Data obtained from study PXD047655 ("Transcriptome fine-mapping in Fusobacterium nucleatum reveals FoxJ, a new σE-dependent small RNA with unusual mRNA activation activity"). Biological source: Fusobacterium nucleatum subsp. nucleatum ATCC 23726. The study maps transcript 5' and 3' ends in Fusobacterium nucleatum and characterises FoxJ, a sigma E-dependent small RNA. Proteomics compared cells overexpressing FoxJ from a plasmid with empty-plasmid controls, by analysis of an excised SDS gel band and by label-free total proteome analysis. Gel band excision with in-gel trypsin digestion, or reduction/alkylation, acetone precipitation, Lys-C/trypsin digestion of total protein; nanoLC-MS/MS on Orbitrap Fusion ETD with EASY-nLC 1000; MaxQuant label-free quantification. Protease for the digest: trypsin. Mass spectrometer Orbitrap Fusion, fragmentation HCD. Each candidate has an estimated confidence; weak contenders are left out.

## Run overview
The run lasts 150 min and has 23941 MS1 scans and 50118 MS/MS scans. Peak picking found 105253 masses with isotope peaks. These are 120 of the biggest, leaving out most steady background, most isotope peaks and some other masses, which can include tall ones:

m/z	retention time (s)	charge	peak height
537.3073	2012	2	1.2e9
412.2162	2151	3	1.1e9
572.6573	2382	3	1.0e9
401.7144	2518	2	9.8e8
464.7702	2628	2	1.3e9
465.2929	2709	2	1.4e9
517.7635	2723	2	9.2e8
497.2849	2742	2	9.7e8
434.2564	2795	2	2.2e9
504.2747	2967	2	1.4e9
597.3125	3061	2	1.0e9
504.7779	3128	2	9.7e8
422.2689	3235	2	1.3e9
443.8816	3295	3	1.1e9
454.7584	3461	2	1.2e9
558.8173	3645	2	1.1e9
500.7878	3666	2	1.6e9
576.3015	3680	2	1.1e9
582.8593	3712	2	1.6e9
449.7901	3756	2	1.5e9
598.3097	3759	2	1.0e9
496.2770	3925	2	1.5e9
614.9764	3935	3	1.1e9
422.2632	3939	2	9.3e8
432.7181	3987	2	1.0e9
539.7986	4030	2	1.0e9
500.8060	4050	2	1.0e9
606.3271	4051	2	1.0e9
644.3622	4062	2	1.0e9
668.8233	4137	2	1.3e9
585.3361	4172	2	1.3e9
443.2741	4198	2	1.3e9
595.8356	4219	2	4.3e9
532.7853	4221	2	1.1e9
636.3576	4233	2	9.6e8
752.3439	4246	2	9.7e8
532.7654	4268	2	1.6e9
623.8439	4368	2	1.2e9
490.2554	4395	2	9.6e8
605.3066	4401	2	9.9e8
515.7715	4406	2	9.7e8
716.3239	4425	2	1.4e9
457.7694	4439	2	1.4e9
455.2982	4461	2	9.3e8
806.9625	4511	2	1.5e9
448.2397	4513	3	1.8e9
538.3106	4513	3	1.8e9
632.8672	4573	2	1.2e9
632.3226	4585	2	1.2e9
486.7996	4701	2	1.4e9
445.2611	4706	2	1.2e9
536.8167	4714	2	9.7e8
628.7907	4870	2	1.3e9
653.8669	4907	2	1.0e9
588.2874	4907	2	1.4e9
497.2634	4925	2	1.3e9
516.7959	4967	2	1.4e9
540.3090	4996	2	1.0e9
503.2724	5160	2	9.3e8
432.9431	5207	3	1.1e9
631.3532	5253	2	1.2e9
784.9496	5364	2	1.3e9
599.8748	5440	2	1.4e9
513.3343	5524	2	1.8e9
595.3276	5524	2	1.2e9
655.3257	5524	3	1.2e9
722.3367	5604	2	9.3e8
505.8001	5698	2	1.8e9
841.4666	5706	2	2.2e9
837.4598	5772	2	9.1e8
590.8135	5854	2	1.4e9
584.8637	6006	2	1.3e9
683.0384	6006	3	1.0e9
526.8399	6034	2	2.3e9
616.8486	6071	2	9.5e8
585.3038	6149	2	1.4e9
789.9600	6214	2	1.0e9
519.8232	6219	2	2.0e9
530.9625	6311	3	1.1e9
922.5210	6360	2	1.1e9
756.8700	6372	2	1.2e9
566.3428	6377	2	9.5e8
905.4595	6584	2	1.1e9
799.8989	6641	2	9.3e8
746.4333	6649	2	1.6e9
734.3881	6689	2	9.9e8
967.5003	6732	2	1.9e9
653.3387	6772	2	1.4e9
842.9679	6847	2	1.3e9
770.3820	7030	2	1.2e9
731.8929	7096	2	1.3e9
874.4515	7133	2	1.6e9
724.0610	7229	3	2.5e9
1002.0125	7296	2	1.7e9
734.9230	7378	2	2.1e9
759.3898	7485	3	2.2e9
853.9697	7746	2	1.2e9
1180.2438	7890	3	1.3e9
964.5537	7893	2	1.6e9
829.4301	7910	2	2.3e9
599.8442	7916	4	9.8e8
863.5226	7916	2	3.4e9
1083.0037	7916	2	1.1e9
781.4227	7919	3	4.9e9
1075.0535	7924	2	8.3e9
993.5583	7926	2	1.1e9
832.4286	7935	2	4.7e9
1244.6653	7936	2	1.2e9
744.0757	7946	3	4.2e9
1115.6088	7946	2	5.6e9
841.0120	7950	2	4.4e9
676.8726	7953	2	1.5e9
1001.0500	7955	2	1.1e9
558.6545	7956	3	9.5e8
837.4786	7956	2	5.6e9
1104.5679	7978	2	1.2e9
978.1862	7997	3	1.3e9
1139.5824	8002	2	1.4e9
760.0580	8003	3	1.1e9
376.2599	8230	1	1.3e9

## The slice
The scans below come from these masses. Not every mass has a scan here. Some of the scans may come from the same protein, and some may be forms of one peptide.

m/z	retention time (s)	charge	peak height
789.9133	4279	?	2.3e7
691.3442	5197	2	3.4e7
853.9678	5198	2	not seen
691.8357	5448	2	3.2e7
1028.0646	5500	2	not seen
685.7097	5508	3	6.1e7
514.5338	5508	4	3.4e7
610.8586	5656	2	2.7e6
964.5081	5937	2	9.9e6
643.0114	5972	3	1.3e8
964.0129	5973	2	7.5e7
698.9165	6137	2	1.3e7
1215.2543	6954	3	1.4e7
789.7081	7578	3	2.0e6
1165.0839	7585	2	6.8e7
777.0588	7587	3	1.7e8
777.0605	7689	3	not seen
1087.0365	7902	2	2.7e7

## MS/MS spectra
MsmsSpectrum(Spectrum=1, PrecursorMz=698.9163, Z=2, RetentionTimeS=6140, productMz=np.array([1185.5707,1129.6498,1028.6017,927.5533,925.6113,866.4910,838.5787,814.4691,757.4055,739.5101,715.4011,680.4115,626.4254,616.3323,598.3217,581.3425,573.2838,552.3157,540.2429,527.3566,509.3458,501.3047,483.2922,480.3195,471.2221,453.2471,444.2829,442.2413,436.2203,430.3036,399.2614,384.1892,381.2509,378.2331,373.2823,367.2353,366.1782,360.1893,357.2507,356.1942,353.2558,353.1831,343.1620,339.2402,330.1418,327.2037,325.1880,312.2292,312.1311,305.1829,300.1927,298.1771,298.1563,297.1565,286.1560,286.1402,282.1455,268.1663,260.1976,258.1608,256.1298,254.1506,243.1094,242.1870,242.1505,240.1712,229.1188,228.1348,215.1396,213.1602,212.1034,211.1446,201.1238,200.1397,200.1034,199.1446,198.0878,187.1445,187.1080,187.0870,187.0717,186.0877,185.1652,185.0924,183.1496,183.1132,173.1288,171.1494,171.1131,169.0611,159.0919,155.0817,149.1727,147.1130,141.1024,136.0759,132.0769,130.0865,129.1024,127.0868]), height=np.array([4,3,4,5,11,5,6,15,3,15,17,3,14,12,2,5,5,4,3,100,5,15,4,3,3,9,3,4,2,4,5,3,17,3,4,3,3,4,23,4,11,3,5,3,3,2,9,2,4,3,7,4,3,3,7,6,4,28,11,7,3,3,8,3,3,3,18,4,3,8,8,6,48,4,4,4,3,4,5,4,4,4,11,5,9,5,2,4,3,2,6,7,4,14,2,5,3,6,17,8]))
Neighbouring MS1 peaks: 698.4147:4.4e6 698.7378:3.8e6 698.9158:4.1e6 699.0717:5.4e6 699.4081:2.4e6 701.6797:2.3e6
Best hit: unassigned
A peptide near this m/z would explain some peaks: DLGGQSVLVPGLLK/2 at m/z 698.41, with y1 147.1130, b2 229.1188, y2 260.1976, b3 286.1402, b4 343.1620, y3 373.2823, y4 430.3036, b5 471.2221, y5 527.3566, y6 626.4254, y7 739.5101, y8 838.5787, y9 925.6113

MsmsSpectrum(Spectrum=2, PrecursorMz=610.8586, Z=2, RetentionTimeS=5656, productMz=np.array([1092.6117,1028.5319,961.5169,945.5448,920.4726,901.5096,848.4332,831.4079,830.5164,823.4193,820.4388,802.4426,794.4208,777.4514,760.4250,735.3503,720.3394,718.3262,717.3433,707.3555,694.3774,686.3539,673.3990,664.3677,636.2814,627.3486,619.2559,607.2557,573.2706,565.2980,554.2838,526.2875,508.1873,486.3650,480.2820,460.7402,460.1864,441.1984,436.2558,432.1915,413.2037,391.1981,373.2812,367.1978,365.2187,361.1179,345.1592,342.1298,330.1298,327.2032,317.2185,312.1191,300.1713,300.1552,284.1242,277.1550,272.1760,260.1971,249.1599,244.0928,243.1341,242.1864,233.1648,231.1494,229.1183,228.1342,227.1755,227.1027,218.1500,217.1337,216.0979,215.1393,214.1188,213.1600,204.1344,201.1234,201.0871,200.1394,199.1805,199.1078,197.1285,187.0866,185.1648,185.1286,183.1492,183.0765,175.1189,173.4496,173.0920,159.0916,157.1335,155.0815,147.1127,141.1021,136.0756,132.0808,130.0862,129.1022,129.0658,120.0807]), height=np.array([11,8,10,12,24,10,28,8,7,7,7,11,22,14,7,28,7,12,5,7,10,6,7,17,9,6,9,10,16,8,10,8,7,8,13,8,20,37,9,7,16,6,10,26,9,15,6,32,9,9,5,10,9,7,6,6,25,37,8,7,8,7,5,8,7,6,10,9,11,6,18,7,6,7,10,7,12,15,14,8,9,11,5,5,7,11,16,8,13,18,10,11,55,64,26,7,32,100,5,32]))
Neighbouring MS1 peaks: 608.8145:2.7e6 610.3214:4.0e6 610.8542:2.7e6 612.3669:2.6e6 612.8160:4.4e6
Best hit: KFDMNVLILK [confident, 99%]
Source protein: Precorrin-6y C5,15-methyltransferase (Decarboxylating) subunit CbiE (cbiE, A0A3P1VTF6)
Fragment assignments:
120.0807 Imm-F
129.1022 y1-H2O
130.0862 y1-NH3
147.1127 y1
242.1864 y2-H2O
260.1971 y2
327.2032 internal-NVL
345.1592 internal-MNV
361.1179 internal-DMN
373.2812 y3
391.1981 b3
460.1864 internal-DMNV
486.3650 y4
508.1873 internal-FDMN
619.2559 b5-NH3
636.2814 b5
707.3555 a6
717.3433 b6-H2O
718.3262 b6-NH3
735.3503 b6
820.4388 a7
830.5164 y7
831.4079 b7-NH3
848.4332 b7
945.5448 y8
961.5169 b8
1092.6117 y9

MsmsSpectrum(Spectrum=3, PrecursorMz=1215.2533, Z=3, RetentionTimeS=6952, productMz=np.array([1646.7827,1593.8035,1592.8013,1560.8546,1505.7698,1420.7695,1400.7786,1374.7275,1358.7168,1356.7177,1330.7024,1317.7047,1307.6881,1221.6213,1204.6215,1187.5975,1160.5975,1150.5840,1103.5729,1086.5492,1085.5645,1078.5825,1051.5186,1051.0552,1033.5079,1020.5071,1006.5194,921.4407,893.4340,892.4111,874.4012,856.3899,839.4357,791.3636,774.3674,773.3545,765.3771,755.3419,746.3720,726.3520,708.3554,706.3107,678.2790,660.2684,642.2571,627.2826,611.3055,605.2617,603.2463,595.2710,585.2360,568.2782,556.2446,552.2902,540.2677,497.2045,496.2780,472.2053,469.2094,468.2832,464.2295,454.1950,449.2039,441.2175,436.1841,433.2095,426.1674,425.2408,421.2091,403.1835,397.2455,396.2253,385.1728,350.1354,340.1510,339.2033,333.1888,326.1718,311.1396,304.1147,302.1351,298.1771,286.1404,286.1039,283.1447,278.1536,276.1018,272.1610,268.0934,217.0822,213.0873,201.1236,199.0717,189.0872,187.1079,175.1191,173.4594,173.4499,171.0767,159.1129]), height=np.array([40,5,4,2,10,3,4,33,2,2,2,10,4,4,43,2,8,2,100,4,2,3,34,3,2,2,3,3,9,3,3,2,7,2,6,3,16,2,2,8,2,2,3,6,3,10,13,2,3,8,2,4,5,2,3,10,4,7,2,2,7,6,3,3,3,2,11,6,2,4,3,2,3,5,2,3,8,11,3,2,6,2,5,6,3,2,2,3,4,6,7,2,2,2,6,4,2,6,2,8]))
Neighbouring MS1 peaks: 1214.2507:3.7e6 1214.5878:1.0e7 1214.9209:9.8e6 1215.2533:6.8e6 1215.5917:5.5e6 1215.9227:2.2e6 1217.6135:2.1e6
Best hit: no reliable match

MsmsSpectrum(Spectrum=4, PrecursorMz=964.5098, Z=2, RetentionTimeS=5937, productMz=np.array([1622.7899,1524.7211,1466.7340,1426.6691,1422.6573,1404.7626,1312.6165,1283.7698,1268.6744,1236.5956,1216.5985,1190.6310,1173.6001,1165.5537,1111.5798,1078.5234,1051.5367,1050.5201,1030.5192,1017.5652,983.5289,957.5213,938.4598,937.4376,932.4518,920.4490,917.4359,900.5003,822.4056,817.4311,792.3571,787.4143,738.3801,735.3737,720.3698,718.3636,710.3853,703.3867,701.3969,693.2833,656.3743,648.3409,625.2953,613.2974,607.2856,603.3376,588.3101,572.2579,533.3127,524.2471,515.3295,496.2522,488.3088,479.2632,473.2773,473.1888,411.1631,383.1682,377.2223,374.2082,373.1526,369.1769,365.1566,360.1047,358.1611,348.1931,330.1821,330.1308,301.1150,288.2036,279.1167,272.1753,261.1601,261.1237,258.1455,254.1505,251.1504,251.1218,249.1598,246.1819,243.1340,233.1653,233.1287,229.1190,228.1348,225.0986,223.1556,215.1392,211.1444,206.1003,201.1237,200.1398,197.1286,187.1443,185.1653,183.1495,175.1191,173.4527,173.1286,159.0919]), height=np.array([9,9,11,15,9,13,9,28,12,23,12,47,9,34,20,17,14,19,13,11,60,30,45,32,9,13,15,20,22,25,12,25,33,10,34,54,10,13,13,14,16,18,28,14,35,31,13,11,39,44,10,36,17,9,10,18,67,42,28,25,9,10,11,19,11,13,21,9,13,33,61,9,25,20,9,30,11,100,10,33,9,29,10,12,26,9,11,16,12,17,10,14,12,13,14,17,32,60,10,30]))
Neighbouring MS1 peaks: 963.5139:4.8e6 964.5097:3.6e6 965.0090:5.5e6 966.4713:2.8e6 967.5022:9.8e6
Best hit: GTDHITLPYIVN[Deamidated]DELVK [confident, 99%]
Source protein: Urocanate hydratase (hutU, D5RDU2)
Fragment assignments:
246.1819 y2
330.1308 internal-VN[Deamidated]D
358.1611 internal-DEL
360.1047 internal-N[Deamidated]DE
374.2082 internal-LPY
383.1682 a4
411.1631 b4
473.1888 internal-N[Deamidated]DEL
473.2773 internal-PYIV
488.3088 y4
496.2522 a5
524.2471 b5
603.3376 y5
607.2856 b6-H2O
625.2953 b6
710.3853 a7
718.3636 y6
720.3698 b7-H2O
738.3801 b7
817.4311 y7
1111.5798 b10
1173.6001 y10-NH3
1190.6310 y10
1404.7626 y12

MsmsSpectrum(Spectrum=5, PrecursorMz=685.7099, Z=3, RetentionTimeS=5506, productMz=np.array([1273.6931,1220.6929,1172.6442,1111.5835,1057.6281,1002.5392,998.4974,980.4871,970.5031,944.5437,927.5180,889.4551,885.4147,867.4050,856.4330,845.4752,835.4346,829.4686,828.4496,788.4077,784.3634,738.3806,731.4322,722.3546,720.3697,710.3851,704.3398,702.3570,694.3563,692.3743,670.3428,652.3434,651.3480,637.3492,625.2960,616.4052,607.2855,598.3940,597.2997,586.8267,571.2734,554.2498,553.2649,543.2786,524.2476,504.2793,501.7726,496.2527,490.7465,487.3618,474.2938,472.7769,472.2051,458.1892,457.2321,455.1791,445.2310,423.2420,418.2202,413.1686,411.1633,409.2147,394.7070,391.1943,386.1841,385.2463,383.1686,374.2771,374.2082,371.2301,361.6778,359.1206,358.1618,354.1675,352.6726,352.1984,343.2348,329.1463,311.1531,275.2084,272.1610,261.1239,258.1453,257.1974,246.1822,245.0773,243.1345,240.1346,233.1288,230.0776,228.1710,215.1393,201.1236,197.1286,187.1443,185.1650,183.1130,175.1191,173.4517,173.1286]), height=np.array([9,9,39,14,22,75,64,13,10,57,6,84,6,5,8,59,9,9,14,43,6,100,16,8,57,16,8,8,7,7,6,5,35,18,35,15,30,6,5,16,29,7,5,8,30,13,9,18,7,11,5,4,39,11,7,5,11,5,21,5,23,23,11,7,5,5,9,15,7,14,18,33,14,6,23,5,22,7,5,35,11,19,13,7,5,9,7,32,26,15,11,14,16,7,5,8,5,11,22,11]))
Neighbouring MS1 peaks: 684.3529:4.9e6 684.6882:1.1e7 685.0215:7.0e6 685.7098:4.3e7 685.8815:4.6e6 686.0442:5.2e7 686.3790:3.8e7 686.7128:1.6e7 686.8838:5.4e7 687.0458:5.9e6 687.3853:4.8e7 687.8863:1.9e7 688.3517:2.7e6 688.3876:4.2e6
Against scan 4, the neutral mass is about 127.10 Da heavier. Recurring here: scan 4's b4, b5, b6, b7 and b10. Shifted by that mass: scan 4's y6 to 845.4752 (y7 here), y7 to 944.5437 (y8 here).
Best hit: GTDHITLPYIVNDELVKK [confident, 99%]
Source protein: Urocanate hydratase (hutU, D5RDU2)
Fragment assignments:
187.1443 internal-IT-CO
197.1286 internal-IT-H2O
215.1393 internal-IT
228.1710 internal-VK
230.0776 internal-ND
233.1288 internal-PY-CO
243.1345 internal-EL
245.0773 internal-DE
257.1974 y2-H2O
261.1239 internal-PY
275.2084 y2
329.1463 internal-VND
352.1984 internal-HIT
358.1618 internal-DEL
359.1206 internal-NDE
374.2082 internal-LPY
374.2771 y3
383.1686 a4
409.2147 b8-H2O++
411.1633 b4
418.2202 b8++
423.2420 y7++
457.2321 internal-DELV
458.1892 internal-VNDE
472.2051 internal-NDEL
472.7769 y8++
487.3618 y4
490.7465 b9-H2O++
496.2527 a5
524.2476 b5
597.2997 a6
598.3940 y5-H2O
607.2855 b6-H2O
616.4052 y5
625.2960 b6
710.3851 a7
720.3697 b13++
731.4322 y6
738.3806 b7
828.4496 y7-NH3
835.4346 b8
845.4752 y7
927.5180 y8-NH3
944.5437 y8
970.5031 a9
980.4871 b9-H2O
998.4974 b9
1057.6281 y9
1111.5835 b10
1220.6929 y10

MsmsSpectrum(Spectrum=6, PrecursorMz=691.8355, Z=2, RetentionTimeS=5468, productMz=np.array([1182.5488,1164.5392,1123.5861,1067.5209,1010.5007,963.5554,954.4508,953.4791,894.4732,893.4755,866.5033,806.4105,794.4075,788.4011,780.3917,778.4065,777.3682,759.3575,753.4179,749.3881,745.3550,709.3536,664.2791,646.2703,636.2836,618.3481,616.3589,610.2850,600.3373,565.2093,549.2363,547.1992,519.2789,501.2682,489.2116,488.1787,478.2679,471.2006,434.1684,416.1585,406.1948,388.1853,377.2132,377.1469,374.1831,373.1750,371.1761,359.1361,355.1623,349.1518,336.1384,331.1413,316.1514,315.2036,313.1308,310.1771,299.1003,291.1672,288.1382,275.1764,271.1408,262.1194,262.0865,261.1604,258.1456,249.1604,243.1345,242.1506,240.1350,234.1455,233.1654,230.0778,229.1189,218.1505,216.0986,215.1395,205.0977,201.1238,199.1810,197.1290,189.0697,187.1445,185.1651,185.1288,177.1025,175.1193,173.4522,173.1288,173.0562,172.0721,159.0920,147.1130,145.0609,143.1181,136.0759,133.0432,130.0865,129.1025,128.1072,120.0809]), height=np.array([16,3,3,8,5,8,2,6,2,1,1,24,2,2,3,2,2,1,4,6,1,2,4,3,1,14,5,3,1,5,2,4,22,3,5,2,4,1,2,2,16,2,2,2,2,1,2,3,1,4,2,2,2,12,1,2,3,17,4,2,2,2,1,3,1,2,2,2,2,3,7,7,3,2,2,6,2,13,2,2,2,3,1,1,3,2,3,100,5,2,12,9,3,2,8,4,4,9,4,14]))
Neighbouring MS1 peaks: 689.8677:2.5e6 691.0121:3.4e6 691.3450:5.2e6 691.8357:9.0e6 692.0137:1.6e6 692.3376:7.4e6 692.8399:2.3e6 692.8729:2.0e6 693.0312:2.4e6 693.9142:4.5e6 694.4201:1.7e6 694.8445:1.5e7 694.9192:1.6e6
Best hit: SIN[Deamidated]GGFGMVLDGSK [confident, 99%]
Source protein: Urocanate hydratase (hutU, D5RDU2)
Fragment assignments:
120.0809 Imm-F
129.1025 y1-H2O
130.0865 y1-NH3
145.0609 internal-GS
147.1130 y1
173.0562 internal-N[Deamidated]G
173.1288 a2
177.1025 internal-GF-CO
189.0697 internal-GM
201.1238 b2
205.0977 internal-GF
229.1189 internal-IN[Deamidated]
230.0778 internal-N[Deamidated]GG
234.1455 y2
262.1194 internal-GGF
288.1382 internal-GMV
291.1672 y3
316.1514 b3
336.1384 internal-FGM
355.1623 b4-H2O
373.1750 b4
377.1469 internal-N[Deamidated]GGF
388.1853 y4-H2O
406.1948 y4
501.2682 y5-H2O
519.2789 y5
600.3373 y6-H2O
618.3481 y6
749.3881 y7
788.4011 y8-H2O
806.4105 y8
953.4791 y9
1010.5007 y10
1067.5209 y11
1164.5392 y12-H2O
1182.5488 y12

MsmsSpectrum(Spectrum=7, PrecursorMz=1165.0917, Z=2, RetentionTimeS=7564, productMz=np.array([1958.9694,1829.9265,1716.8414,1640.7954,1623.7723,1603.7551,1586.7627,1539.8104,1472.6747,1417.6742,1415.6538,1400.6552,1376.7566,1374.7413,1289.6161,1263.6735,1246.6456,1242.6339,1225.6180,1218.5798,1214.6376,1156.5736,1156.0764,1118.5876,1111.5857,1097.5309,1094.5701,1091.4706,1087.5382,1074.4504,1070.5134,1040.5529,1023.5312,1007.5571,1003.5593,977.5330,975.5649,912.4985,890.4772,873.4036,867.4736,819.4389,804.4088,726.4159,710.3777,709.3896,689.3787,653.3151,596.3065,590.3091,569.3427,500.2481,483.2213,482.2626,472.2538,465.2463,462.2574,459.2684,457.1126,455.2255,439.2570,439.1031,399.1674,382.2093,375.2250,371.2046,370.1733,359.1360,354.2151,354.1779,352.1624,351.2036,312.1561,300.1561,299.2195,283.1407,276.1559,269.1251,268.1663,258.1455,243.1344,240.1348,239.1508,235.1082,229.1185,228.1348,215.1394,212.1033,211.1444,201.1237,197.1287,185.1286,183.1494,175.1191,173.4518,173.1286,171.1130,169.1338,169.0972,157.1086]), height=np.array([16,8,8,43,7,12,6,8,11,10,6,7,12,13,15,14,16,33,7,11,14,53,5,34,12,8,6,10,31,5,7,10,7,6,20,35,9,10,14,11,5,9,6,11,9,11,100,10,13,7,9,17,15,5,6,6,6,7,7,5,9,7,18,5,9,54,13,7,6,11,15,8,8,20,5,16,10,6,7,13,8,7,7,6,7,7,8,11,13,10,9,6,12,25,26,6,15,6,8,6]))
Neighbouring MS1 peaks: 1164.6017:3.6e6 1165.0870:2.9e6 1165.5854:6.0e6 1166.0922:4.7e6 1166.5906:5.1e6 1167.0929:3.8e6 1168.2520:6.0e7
Best hit: RVDEILWQAMPWDVMGGVAR [fairly confident, 90%]
Source protein: Urocanate hydratase (hutU, D5RDU2)
Fragment assignments:
157.1086 y1-H2O
171.1130 internal-VA
175.1191 y1
215.1394 internal-EI-CO
228.1348 internal-GVA
239.1508 b2-NH3
243.1344 internal-EI
354.1779 b3-NH3
371.2046 b3
399.1674 internal-PWD
459.2684 y5
472.2538 a4
483.2213 b4-NH3
500.2481 b4
590.3091 y6
596.3065 b5-NH3
689.3787 y7
709.3896 b6-NH3
726.4159 b6
804.4088 y8
912.4985 b7
1023.5312 b8-NH3
1040.5529 b8
1070.5134 y10-NH3
1087.5382 y10
1094.5701 b9-NH3
1111.5857 b9
1156.0764 p-H2O++
1156.5736 p-NH3++
1214.6376 a10
1218.5798 y11
1242.6339 b10
1289.6161 y12
1400.6552 y13-NH3
1417.6742 y13
1603.7551 y14
1623.7723 b13-NH3
1640.7954 b13
1716.8414 y15
1829.9265 y16
1958.9694 y17

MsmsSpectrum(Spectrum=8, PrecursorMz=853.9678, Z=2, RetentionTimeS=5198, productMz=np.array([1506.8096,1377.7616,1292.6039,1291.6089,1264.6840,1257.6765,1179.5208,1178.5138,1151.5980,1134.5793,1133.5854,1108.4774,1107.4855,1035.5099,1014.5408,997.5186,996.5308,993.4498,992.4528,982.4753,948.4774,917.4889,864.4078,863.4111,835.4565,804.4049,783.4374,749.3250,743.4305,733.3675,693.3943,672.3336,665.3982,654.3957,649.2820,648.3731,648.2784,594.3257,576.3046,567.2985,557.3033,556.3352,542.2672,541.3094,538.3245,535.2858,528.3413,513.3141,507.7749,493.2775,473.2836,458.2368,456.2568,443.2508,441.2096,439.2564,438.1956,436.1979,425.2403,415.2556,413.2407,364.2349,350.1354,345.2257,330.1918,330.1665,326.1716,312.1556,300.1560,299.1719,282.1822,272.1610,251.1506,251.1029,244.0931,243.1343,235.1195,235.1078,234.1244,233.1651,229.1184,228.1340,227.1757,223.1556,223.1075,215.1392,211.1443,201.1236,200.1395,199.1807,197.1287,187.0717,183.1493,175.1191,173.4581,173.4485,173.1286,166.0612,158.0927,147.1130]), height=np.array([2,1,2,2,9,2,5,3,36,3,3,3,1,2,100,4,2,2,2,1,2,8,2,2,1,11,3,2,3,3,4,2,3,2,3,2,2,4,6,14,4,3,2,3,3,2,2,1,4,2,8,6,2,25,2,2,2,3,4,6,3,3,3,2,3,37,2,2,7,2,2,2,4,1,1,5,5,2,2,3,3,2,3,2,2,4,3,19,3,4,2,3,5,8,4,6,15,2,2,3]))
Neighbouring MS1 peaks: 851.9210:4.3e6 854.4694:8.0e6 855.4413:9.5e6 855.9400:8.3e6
Best hit: LSELISYLKENIER [leaning, 65%]
Source protein: Precorrin-6y C5,15-methyltransferase (Decarboxylating) subunit CbiE (cbiE, A0A3P1VTF6), if the peptide is right
Fragment assignments:
158.0927 y1-NH3
173.1286 a2
175.1191 y1
201.1236 b2
312.1556 b3-H2O
330.1665 b3
415.2556 a4
425.2403 b4-H2O
443.2508 b4
528.3413 a5
538.3245 b5-H2O
556.3352 b5
567.2985 y9-H2O++
576.3046 y9++
693.3943 b12-H2O++
1133.5854 y9-H2O
1134.5793 y9-NH3
1151.5980 y9
1264.6840 y10
1377.7616 y11
1506.8096 y12

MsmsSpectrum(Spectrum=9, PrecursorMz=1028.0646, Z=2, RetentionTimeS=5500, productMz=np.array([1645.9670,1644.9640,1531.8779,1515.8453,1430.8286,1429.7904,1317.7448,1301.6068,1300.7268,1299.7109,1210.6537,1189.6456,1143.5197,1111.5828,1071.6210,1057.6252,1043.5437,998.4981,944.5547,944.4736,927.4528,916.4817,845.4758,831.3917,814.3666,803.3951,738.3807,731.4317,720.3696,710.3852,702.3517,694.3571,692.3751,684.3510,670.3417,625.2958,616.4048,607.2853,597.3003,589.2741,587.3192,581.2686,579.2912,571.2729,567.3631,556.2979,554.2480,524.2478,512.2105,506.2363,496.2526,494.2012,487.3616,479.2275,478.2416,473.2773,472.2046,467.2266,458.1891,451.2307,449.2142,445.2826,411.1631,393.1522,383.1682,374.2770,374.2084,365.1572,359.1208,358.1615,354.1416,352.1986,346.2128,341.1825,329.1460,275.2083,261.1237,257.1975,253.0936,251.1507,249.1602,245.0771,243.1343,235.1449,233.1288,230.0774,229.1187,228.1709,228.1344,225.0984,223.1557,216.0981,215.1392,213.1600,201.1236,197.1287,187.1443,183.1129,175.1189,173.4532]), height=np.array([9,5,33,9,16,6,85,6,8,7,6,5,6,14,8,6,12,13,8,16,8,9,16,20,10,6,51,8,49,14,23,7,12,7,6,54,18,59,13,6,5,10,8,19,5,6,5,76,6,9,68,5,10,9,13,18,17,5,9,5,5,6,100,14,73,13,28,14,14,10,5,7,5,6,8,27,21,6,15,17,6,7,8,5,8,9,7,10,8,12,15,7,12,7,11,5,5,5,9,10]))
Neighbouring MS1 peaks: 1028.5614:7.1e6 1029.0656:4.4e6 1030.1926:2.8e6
The same neutral mass as scan 5, in a different charge state and at about the same time. Recurring here: scan 5's b13++, y2, y3, y4, y5, y6, y7 and y9.
Best hit: GTDHITLPYIVNDELVKK [confident, 99%]
Source protein: Urocanate hydratase (hutU, D5RDU2)
Fragment assignments:
187.1443 internal-IT-CO
197.1287 internal-IT-H2O
213.1600 internal-IV
215.1392 internal-IT
223.1557 internal-HI-CO
225.0984 internal-DH-CO
228.1709 internal-VK
230.0774 internal-ND
233.1288 internal-PY-CO
243.1343 internal-EL
245.0771 internal-DE
251.1507 internal-HI
253.0936 internal-DH
257.1975 y2-H2O
261.1237 internal-PY
275.2083 y2
329.1460 internal-VND
352.1986 internal-HIT
354.1416 internal-TDH
358.1615 internal-DEL
359.1208 internal-NDE
374.2084 internal-LPY
374.2770 y3
383.1682 a4
393.1522 b4-H2O
411.1631 b4
458.1891 internal-VNDE
467.2266 internal-TDHI
472.2046 internal-NDEL
473.2773 internal-PYIV
487.3616 y4
496.2526 a5
506.2363 b5-H2O
524.2478 b5
556.2979 b10++
587.3192 internal-PYIVN
597.3003 a6
607.2853 b6-H2O
616.4048 y5
625.2958 b6
702.3517 internal-PYIVND
710.3852 a7
720.3696 b13++
731.4317 y6
738.3807 b7
845.4758 y7
998.4981 b9
1057.6252 y9
1111.5828 b10
1210.6537 b11
1300.7268 y11-NH3
1317.7448 y11
1430.8286 y12
1531.8779 y13
1644.9640 y14
1645.9670 y14 iso1

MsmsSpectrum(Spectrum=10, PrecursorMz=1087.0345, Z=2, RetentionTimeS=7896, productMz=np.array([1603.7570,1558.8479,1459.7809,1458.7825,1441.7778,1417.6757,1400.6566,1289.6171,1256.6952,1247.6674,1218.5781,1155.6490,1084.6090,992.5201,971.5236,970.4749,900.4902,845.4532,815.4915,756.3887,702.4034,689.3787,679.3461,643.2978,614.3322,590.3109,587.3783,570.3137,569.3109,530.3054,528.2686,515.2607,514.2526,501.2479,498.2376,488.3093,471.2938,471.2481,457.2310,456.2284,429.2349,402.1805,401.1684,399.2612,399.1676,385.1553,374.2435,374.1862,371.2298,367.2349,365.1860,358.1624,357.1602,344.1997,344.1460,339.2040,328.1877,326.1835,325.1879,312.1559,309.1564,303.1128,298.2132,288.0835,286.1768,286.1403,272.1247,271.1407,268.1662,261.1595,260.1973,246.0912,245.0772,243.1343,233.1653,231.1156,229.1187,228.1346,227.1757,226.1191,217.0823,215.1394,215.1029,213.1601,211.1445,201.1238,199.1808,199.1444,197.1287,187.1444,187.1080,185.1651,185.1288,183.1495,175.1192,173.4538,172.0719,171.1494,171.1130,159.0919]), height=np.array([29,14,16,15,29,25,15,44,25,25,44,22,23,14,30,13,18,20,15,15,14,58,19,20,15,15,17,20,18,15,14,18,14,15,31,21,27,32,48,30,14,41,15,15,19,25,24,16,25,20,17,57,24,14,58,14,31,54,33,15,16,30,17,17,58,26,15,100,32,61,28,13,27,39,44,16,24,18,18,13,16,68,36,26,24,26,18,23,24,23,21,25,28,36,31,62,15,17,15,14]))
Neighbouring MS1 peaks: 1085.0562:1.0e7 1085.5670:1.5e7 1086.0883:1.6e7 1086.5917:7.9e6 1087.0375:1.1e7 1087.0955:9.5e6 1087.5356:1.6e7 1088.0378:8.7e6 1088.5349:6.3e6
Relative to scan 7, the neutral mass is about 156.11 Da lighter. The peaks in common include that scan's y1, y6, y7, y11, y12, y13 and y14. Moved by the same mass: that scan's b6 to 570.3137 (b5 here), b7 to 756.3887 (b6 here).
Best hit: VDEILWQAMPWDVMGGVAR [confident, 99%]
Source protein: Urocanate hydratase (hutU, D5RDU2)
Fragment assignments:
159.0919 Imm-W
175.1192 y1
187.1080 a2
215.1029 b2
344.1460 b3
429.2349 a4
457.2310 b4
570.3137 b5
590.3109 y6
689.3787 y7
756.3887 b6
1218.5781 y11
1289.6171 y12
1400.6566 y13-NH3
1417.6757 y13
1603.7570 y14
Further peaks fit a co-eluting peptide: VGNMVLVDDGLLELDVVEIK/2 at m/z 1085.59, with y2 260.1973, b3 271.1407, b4 402.1805, y4 488.3093, b5 501.2479, y5 587.3783, b6 614.3322, y6 702.4034, y7 815.4915

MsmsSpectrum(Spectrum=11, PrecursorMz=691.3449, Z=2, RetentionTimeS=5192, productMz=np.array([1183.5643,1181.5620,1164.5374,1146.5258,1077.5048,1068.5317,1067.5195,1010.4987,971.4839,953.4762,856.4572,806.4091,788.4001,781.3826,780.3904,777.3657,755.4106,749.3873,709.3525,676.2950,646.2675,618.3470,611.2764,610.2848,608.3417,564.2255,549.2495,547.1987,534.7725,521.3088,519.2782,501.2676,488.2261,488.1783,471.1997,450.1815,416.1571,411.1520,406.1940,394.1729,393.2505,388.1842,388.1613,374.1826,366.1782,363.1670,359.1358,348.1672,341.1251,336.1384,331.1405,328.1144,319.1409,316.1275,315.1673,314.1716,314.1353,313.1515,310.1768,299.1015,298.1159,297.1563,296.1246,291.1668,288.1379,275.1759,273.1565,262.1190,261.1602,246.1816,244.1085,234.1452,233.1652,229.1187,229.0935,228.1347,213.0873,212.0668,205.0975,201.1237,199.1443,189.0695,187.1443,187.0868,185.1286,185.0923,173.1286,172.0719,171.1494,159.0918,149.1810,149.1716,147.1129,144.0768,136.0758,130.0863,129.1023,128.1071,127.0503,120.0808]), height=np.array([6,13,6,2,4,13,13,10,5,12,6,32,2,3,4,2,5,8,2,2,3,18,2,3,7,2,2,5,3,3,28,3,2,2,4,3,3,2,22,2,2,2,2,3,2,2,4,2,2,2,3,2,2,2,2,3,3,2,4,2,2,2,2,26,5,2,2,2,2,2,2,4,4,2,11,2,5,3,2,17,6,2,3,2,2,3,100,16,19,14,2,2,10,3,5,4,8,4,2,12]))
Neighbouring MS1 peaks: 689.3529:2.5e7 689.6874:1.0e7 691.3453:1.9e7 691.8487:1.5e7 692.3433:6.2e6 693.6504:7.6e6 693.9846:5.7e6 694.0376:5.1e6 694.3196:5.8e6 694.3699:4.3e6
Compared with scan 6, the neutral mass is about 0.98 Da lighter. The peaks in common include that scan's y4, y5, y6, y7, y8, y9, y10 and y11. Moved by the same mass: scan 6's b3 to 315.1673, y12 to 1181.5620.
Best hit: SINGGFGMVLDGSK [confident, 99%]
Source protein: Urocanate hydratase (hutU, D5RDU2)
Fragment assignments:
120.0808 Imm-F
129.1023 y1-H2O
130.0863 y1-NH3
144.0768 internal-NG-CO
147.1129 y1
172.0719 internal-NG
173.1286 a2
189.0695 internal-GM
201.1237 b2
205.0975 internal-GF
228.1347 internal-IN
229.0935 internal-NGG
229.1187 internal-LD
234.1452 y2
262.1190 internal-GGF
273.1565 y3-H2O
288.1379 internal-GMV
291.1668 y3
297.1563 b3-H2O
315.1673 b3
319.1409 internal-GGFG
336.1384 internal-FGM
388.1842 y4-H2O
406.1940 y4
501.2676 y5-H2O
519.2782 y5
618.3470 y6
749.3873 y7
788.4001 y8-H2O
806.4091 y8
953.4762 y9
1010.4987 y10
1067.5195 y11
1164.5374 y12-NH3
1181.5620 y12
Further peaks fit a co-eluting peptide: VVDPDTFSGAFVK/2 at m/z 691.35, with b2 199.1443, y2 246.1816, b3 314.1716, y3 393.2505, y5 521.3088, y6 608.3417, y7 755.4106, y8 856.4572, y9 971.4839, y10 1068.5317, y11 1183.5643

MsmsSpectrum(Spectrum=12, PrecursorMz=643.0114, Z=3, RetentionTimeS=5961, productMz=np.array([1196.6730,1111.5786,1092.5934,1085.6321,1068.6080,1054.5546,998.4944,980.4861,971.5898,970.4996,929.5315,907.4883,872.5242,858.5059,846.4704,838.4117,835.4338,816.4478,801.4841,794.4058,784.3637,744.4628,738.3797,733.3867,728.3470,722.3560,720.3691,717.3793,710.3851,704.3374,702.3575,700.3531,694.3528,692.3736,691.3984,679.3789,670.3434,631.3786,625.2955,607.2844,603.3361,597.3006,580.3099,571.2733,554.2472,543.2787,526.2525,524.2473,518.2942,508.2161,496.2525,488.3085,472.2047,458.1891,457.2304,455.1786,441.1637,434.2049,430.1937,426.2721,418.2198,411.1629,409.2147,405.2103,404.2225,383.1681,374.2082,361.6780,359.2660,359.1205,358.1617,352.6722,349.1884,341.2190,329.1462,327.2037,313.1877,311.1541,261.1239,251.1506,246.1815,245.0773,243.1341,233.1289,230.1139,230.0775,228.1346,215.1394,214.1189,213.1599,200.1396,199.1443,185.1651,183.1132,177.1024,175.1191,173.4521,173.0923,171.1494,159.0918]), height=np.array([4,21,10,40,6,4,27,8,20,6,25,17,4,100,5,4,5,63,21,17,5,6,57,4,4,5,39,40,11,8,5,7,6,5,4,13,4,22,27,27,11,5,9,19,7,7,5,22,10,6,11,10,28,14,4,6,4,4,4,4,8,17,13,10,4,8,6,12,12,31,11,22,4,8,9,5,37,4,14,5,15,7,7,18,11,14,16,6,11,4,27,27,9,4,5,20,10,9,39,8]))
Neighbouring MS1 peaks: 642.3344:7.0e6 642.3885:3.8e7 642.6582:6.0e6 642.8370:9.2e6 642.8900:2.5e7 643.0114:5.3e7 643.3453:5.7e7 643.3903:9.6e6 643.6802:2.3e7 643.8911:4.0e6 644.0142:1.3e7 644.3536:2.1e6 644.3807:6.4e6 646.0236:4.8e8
Compared with scan 4, this peptide measures about 0.99 Da lighter. Recurring here: scan 4's b4, b5, b6, b7, b10, y2, y4 and y5. Shifted by that mass: that scan's y6 to 717.3793, y7 to 816.4478.
Best hit: GTDHITLPYIVNDELVK [confident, 99%]
Source protein: Urocanate hydratase (hutU, D5RDU2)
Fragment assignments:
246.1815 y2
327.2037 internal-IVN
329.1462 internal-VND
358.1617 internal-DEL
359.1205 internal-NDE
359.2660 y3
374.2082 internal-LPY
383.1681 a4
409.2147 b8-H2O++
411.1629 b4
418.2198 b8++
457.2304 internal-DELV
458.1891 internal-VNDE
472.2047 internal-NDEL
488.3085 y4
496.2525 a5
524.2473 b5
597.3006 a6
603.3361 y5
607.2844 b6-H2O
625.2955 b6
700.3531 y6-NH3
710.3851 a7
717.3793 y6
720.3691 b13++
738.3797 b7
816.4478 y7
835.4338 b8
929.5315 y8
970.4996 a9
980.4861 b9-H2O
998.4944 b9
1092.5934 y9
1111.5786 b10
Further peaks fit a co-eluting peptide: VVNLGGILITER/2 at m/z 642.39, with y1 175.1191, b2 199.1443, b3 313.1877, y3 405.2103, b4 426.2721, y4 518.2942, y5 631.3786, y6 744.4628, y7 801.4841, y8 858.5059, y9 971.5898, y10 1085.6321

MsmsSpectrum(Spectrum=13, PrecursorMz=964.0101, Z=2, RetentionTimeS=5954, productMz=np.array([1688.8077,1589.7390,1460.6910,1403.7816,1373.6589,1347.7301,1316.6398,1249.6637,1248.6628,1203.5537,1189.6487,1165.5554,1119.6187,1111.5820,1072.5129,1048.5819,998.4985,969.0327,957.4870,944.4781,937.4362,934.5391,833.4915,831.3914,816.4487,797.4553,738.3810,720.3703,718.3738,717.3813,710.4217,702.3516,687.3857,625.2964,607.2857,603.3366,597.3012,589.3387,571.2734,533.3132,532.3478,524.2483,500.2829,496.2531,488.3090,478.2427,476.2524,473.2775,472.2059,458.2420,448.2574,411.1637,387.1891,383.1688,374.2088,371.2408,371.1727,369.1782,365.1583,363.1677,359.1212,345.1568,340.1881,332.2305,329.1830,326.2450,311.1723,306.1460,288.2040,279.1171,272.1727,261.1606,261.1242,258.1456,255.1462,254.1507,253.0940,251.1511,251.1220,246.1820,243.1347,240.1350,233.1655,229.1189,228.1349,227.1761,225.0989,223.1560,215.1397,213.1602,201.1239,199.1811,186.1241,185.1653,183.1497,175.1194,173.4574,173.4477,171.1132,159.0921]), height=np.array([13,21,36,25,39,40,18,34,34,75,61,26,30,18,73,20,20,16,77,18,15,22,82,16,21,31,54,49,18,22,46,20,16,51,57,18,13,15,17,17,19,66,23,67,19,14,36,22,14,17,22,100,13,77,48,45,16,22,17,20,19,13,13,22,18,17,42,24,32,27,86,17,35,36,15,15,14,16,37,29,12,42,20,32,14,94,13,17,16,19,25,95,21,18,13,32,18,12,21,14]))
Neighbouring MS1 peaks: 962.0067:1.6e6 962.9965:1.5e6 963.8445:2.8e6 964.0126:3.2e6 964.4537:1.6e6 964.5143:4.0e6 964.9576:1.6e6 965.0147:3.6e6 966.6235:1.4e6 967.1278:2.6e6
The same neutral mass as scan 12, in a different charge state and at about the same time. The peaks in common include that scan's b9, b10, b13++, y2, y4, y5, y6 and y7.
Best hit: GTDHITLPYIVNDELVK [confident, 99%]
Source protein: Urocanate hydratase (hutU, D5RDU2)
Fragment assignments:
246.1820 y2
359.1212 internal-NDE
374.2088 internal-LPY
383.1688 a4
411.1637 b4
472.2059 internal-NDEL
473.2775 internal-PYIV
488.3090 y4
496.2531 a5
524.2483 b5
597.3012 a6
603.3366 y5
607.2857 b6-H2O
625.2964 b6
702.3516 internal-PYIVND
717.3813 y6
720.3703 b13++
738.3810 b7
816.4487 y7
998.4985 b9
1111.5820 b10
1189.6487 y10
1403.7816 y12

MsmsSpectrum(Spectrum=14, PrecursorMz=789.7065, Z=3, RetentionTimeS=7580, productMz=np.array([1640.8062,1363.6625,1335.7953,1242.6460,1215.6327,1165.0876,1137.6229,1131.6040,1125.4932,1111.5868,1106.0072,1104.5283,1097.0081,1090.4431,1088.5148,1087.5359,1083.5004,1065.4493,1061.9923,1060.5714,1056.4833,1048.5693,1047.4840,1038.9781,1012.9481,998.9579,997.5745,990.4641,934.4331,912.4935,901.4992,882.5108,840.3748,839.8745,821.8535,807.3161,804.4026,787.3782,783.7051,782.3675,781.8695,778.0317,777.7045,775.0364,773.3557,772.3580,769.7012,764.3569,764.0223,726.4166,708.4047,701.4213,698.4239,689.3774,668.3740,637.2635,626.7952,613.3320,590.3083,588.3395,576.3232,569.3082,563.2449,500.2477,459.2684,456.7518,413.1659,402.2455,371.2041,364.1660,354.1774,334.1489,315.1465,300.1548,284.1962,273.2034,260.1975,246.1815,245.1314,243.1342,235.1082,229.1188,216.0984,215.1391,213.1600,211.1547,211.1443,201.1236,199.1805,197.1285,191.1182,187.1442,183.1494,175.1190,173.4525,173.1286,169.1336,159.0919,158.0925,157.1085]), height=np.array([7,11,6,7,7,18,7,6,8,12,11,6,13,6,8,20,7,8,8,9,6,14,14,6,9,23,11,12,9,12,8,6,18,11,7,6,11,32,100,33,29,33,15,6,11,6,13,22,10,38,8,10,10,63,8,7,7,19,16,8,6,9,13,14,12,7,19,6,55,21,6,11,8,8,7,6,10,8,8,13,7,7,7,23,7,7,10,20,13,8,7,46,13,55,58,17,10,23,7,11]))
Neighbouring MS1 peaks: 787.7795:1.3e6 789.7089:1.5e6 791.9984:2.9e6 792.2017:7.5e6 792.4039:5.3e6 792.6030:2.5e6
Best hit: unknown

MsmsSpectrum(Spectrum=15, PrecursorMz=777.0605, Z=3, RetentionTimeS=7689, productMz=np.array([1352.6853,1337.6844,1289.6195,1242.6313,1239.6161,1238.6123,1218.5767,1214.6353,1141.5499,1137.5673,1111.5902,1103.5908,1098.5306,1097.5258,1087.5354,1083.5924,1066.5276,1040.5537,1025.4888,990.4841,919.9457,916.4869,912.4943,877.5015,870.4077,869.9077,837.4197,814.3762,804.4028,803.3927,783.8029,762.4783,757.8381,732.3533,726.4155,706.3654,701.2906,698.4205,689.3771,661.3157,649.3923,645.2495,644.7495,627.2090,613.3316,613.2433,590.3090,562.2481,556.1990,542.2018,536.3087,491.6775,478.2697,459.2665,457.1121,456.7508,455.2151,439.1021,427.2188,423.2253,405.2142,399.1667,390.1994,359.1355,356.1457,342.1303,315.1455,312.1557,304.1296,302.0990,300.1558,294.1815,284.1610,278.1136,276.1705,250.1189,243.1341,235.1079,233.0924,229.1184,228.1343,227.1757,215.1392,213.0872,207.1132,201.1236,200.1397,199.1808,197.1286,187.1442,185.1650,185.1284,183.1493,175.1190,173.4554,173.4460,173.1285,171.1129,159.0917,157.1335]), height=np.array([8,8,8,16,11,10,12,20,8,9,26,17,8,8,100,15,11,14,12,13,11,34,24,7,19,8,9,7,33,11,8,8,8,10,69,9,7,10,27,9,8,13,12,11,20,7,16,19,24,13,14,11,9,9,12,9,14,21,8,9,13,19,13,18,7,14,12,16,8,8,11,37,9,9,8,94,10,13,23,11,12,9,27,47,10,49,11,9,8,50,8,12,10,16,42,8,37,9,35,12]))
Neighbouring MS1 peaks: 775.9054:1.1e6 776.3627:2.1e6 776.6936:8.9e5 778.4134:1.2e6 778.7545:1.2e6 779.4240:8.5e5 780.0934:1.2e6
The same neutral mass as scan 7, at another charge, but 2 min later. The peaks in common include that scan's y1, y5, y6, y7, y8, y10, y11 and y12.
Best hit: RVDEILWQAMPWDVMGGVAR [confident, 99%]
Source protein: Urocanate hydratase (hutU, D5RDU2)
Fragment assignments:
159.0917 Imm-W
175.1190 y1
228.1343 internal-GVA
399.1667 internal-PWD
456.7508 b7++
459.2665 y5
590.3090 y6
613.3316 b5
689.3771 y7
698.4205 a6
726.4155 b6
804.4028 y8
912.4943 b7
990.4841 y9
1040.5537 b8
1083.5924 a9
1087.5354 y10
1111.5902 b9
1214.6353 a10
1218.5767 y11
1242.6313 b10
1289.6195 y12

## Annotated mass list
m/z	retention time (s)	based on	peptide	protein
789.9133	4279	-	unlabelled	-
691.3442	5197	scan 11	SINGGFGMVLDGSK	hutU
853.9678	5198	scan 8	LSELISYLKENIER (uncertain)	cbiE, if the peptide is right
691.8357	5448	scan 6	SIN[Deamidated]GGFGMVLDGSK	hutU
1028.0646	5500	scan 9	GTDHITLPYIVNDELVKK	hutU
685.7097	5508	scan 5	GTDHITLPYIVNDELVKK	hutU
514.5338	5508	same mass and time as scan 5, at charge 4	GTDHITLPYIVNDELVKK	hutU
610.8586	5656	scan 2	KFDMNVLILK	cbiE
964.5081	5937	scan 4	GTDHITLPYIVN[Deamidated]DELVK	hutU
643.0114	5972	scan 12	GTDHITLPYIVNDELVK	hutU
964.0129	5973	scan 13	GTDHITLPYIVNDELVK	hutU
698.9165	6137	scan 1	unlabelled	-
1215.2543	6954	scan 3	unlabelled	-
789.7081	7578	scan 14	unlabelled	-
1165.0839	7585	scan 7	RVDEILWQAMPWDVMGGVAR	hutU
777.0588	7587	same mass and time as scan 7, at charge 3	RVDEILWQAMPWDVMGGVAR	hutU
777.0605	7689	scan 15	RVDEILWQAMPWDVMGGVAR	hutU
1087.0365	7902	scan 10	VDEILWQAMPWDVMGGVAR	hutU

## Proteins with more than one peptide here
- Scans 4, 5, 6, 7, 9, 10, 11, 12, 13 and 15: 5 peptides of Urocanate hydratase (hutU, D5RDU2). These scans cover residues 597-630 and 652-669 of its 673 residues.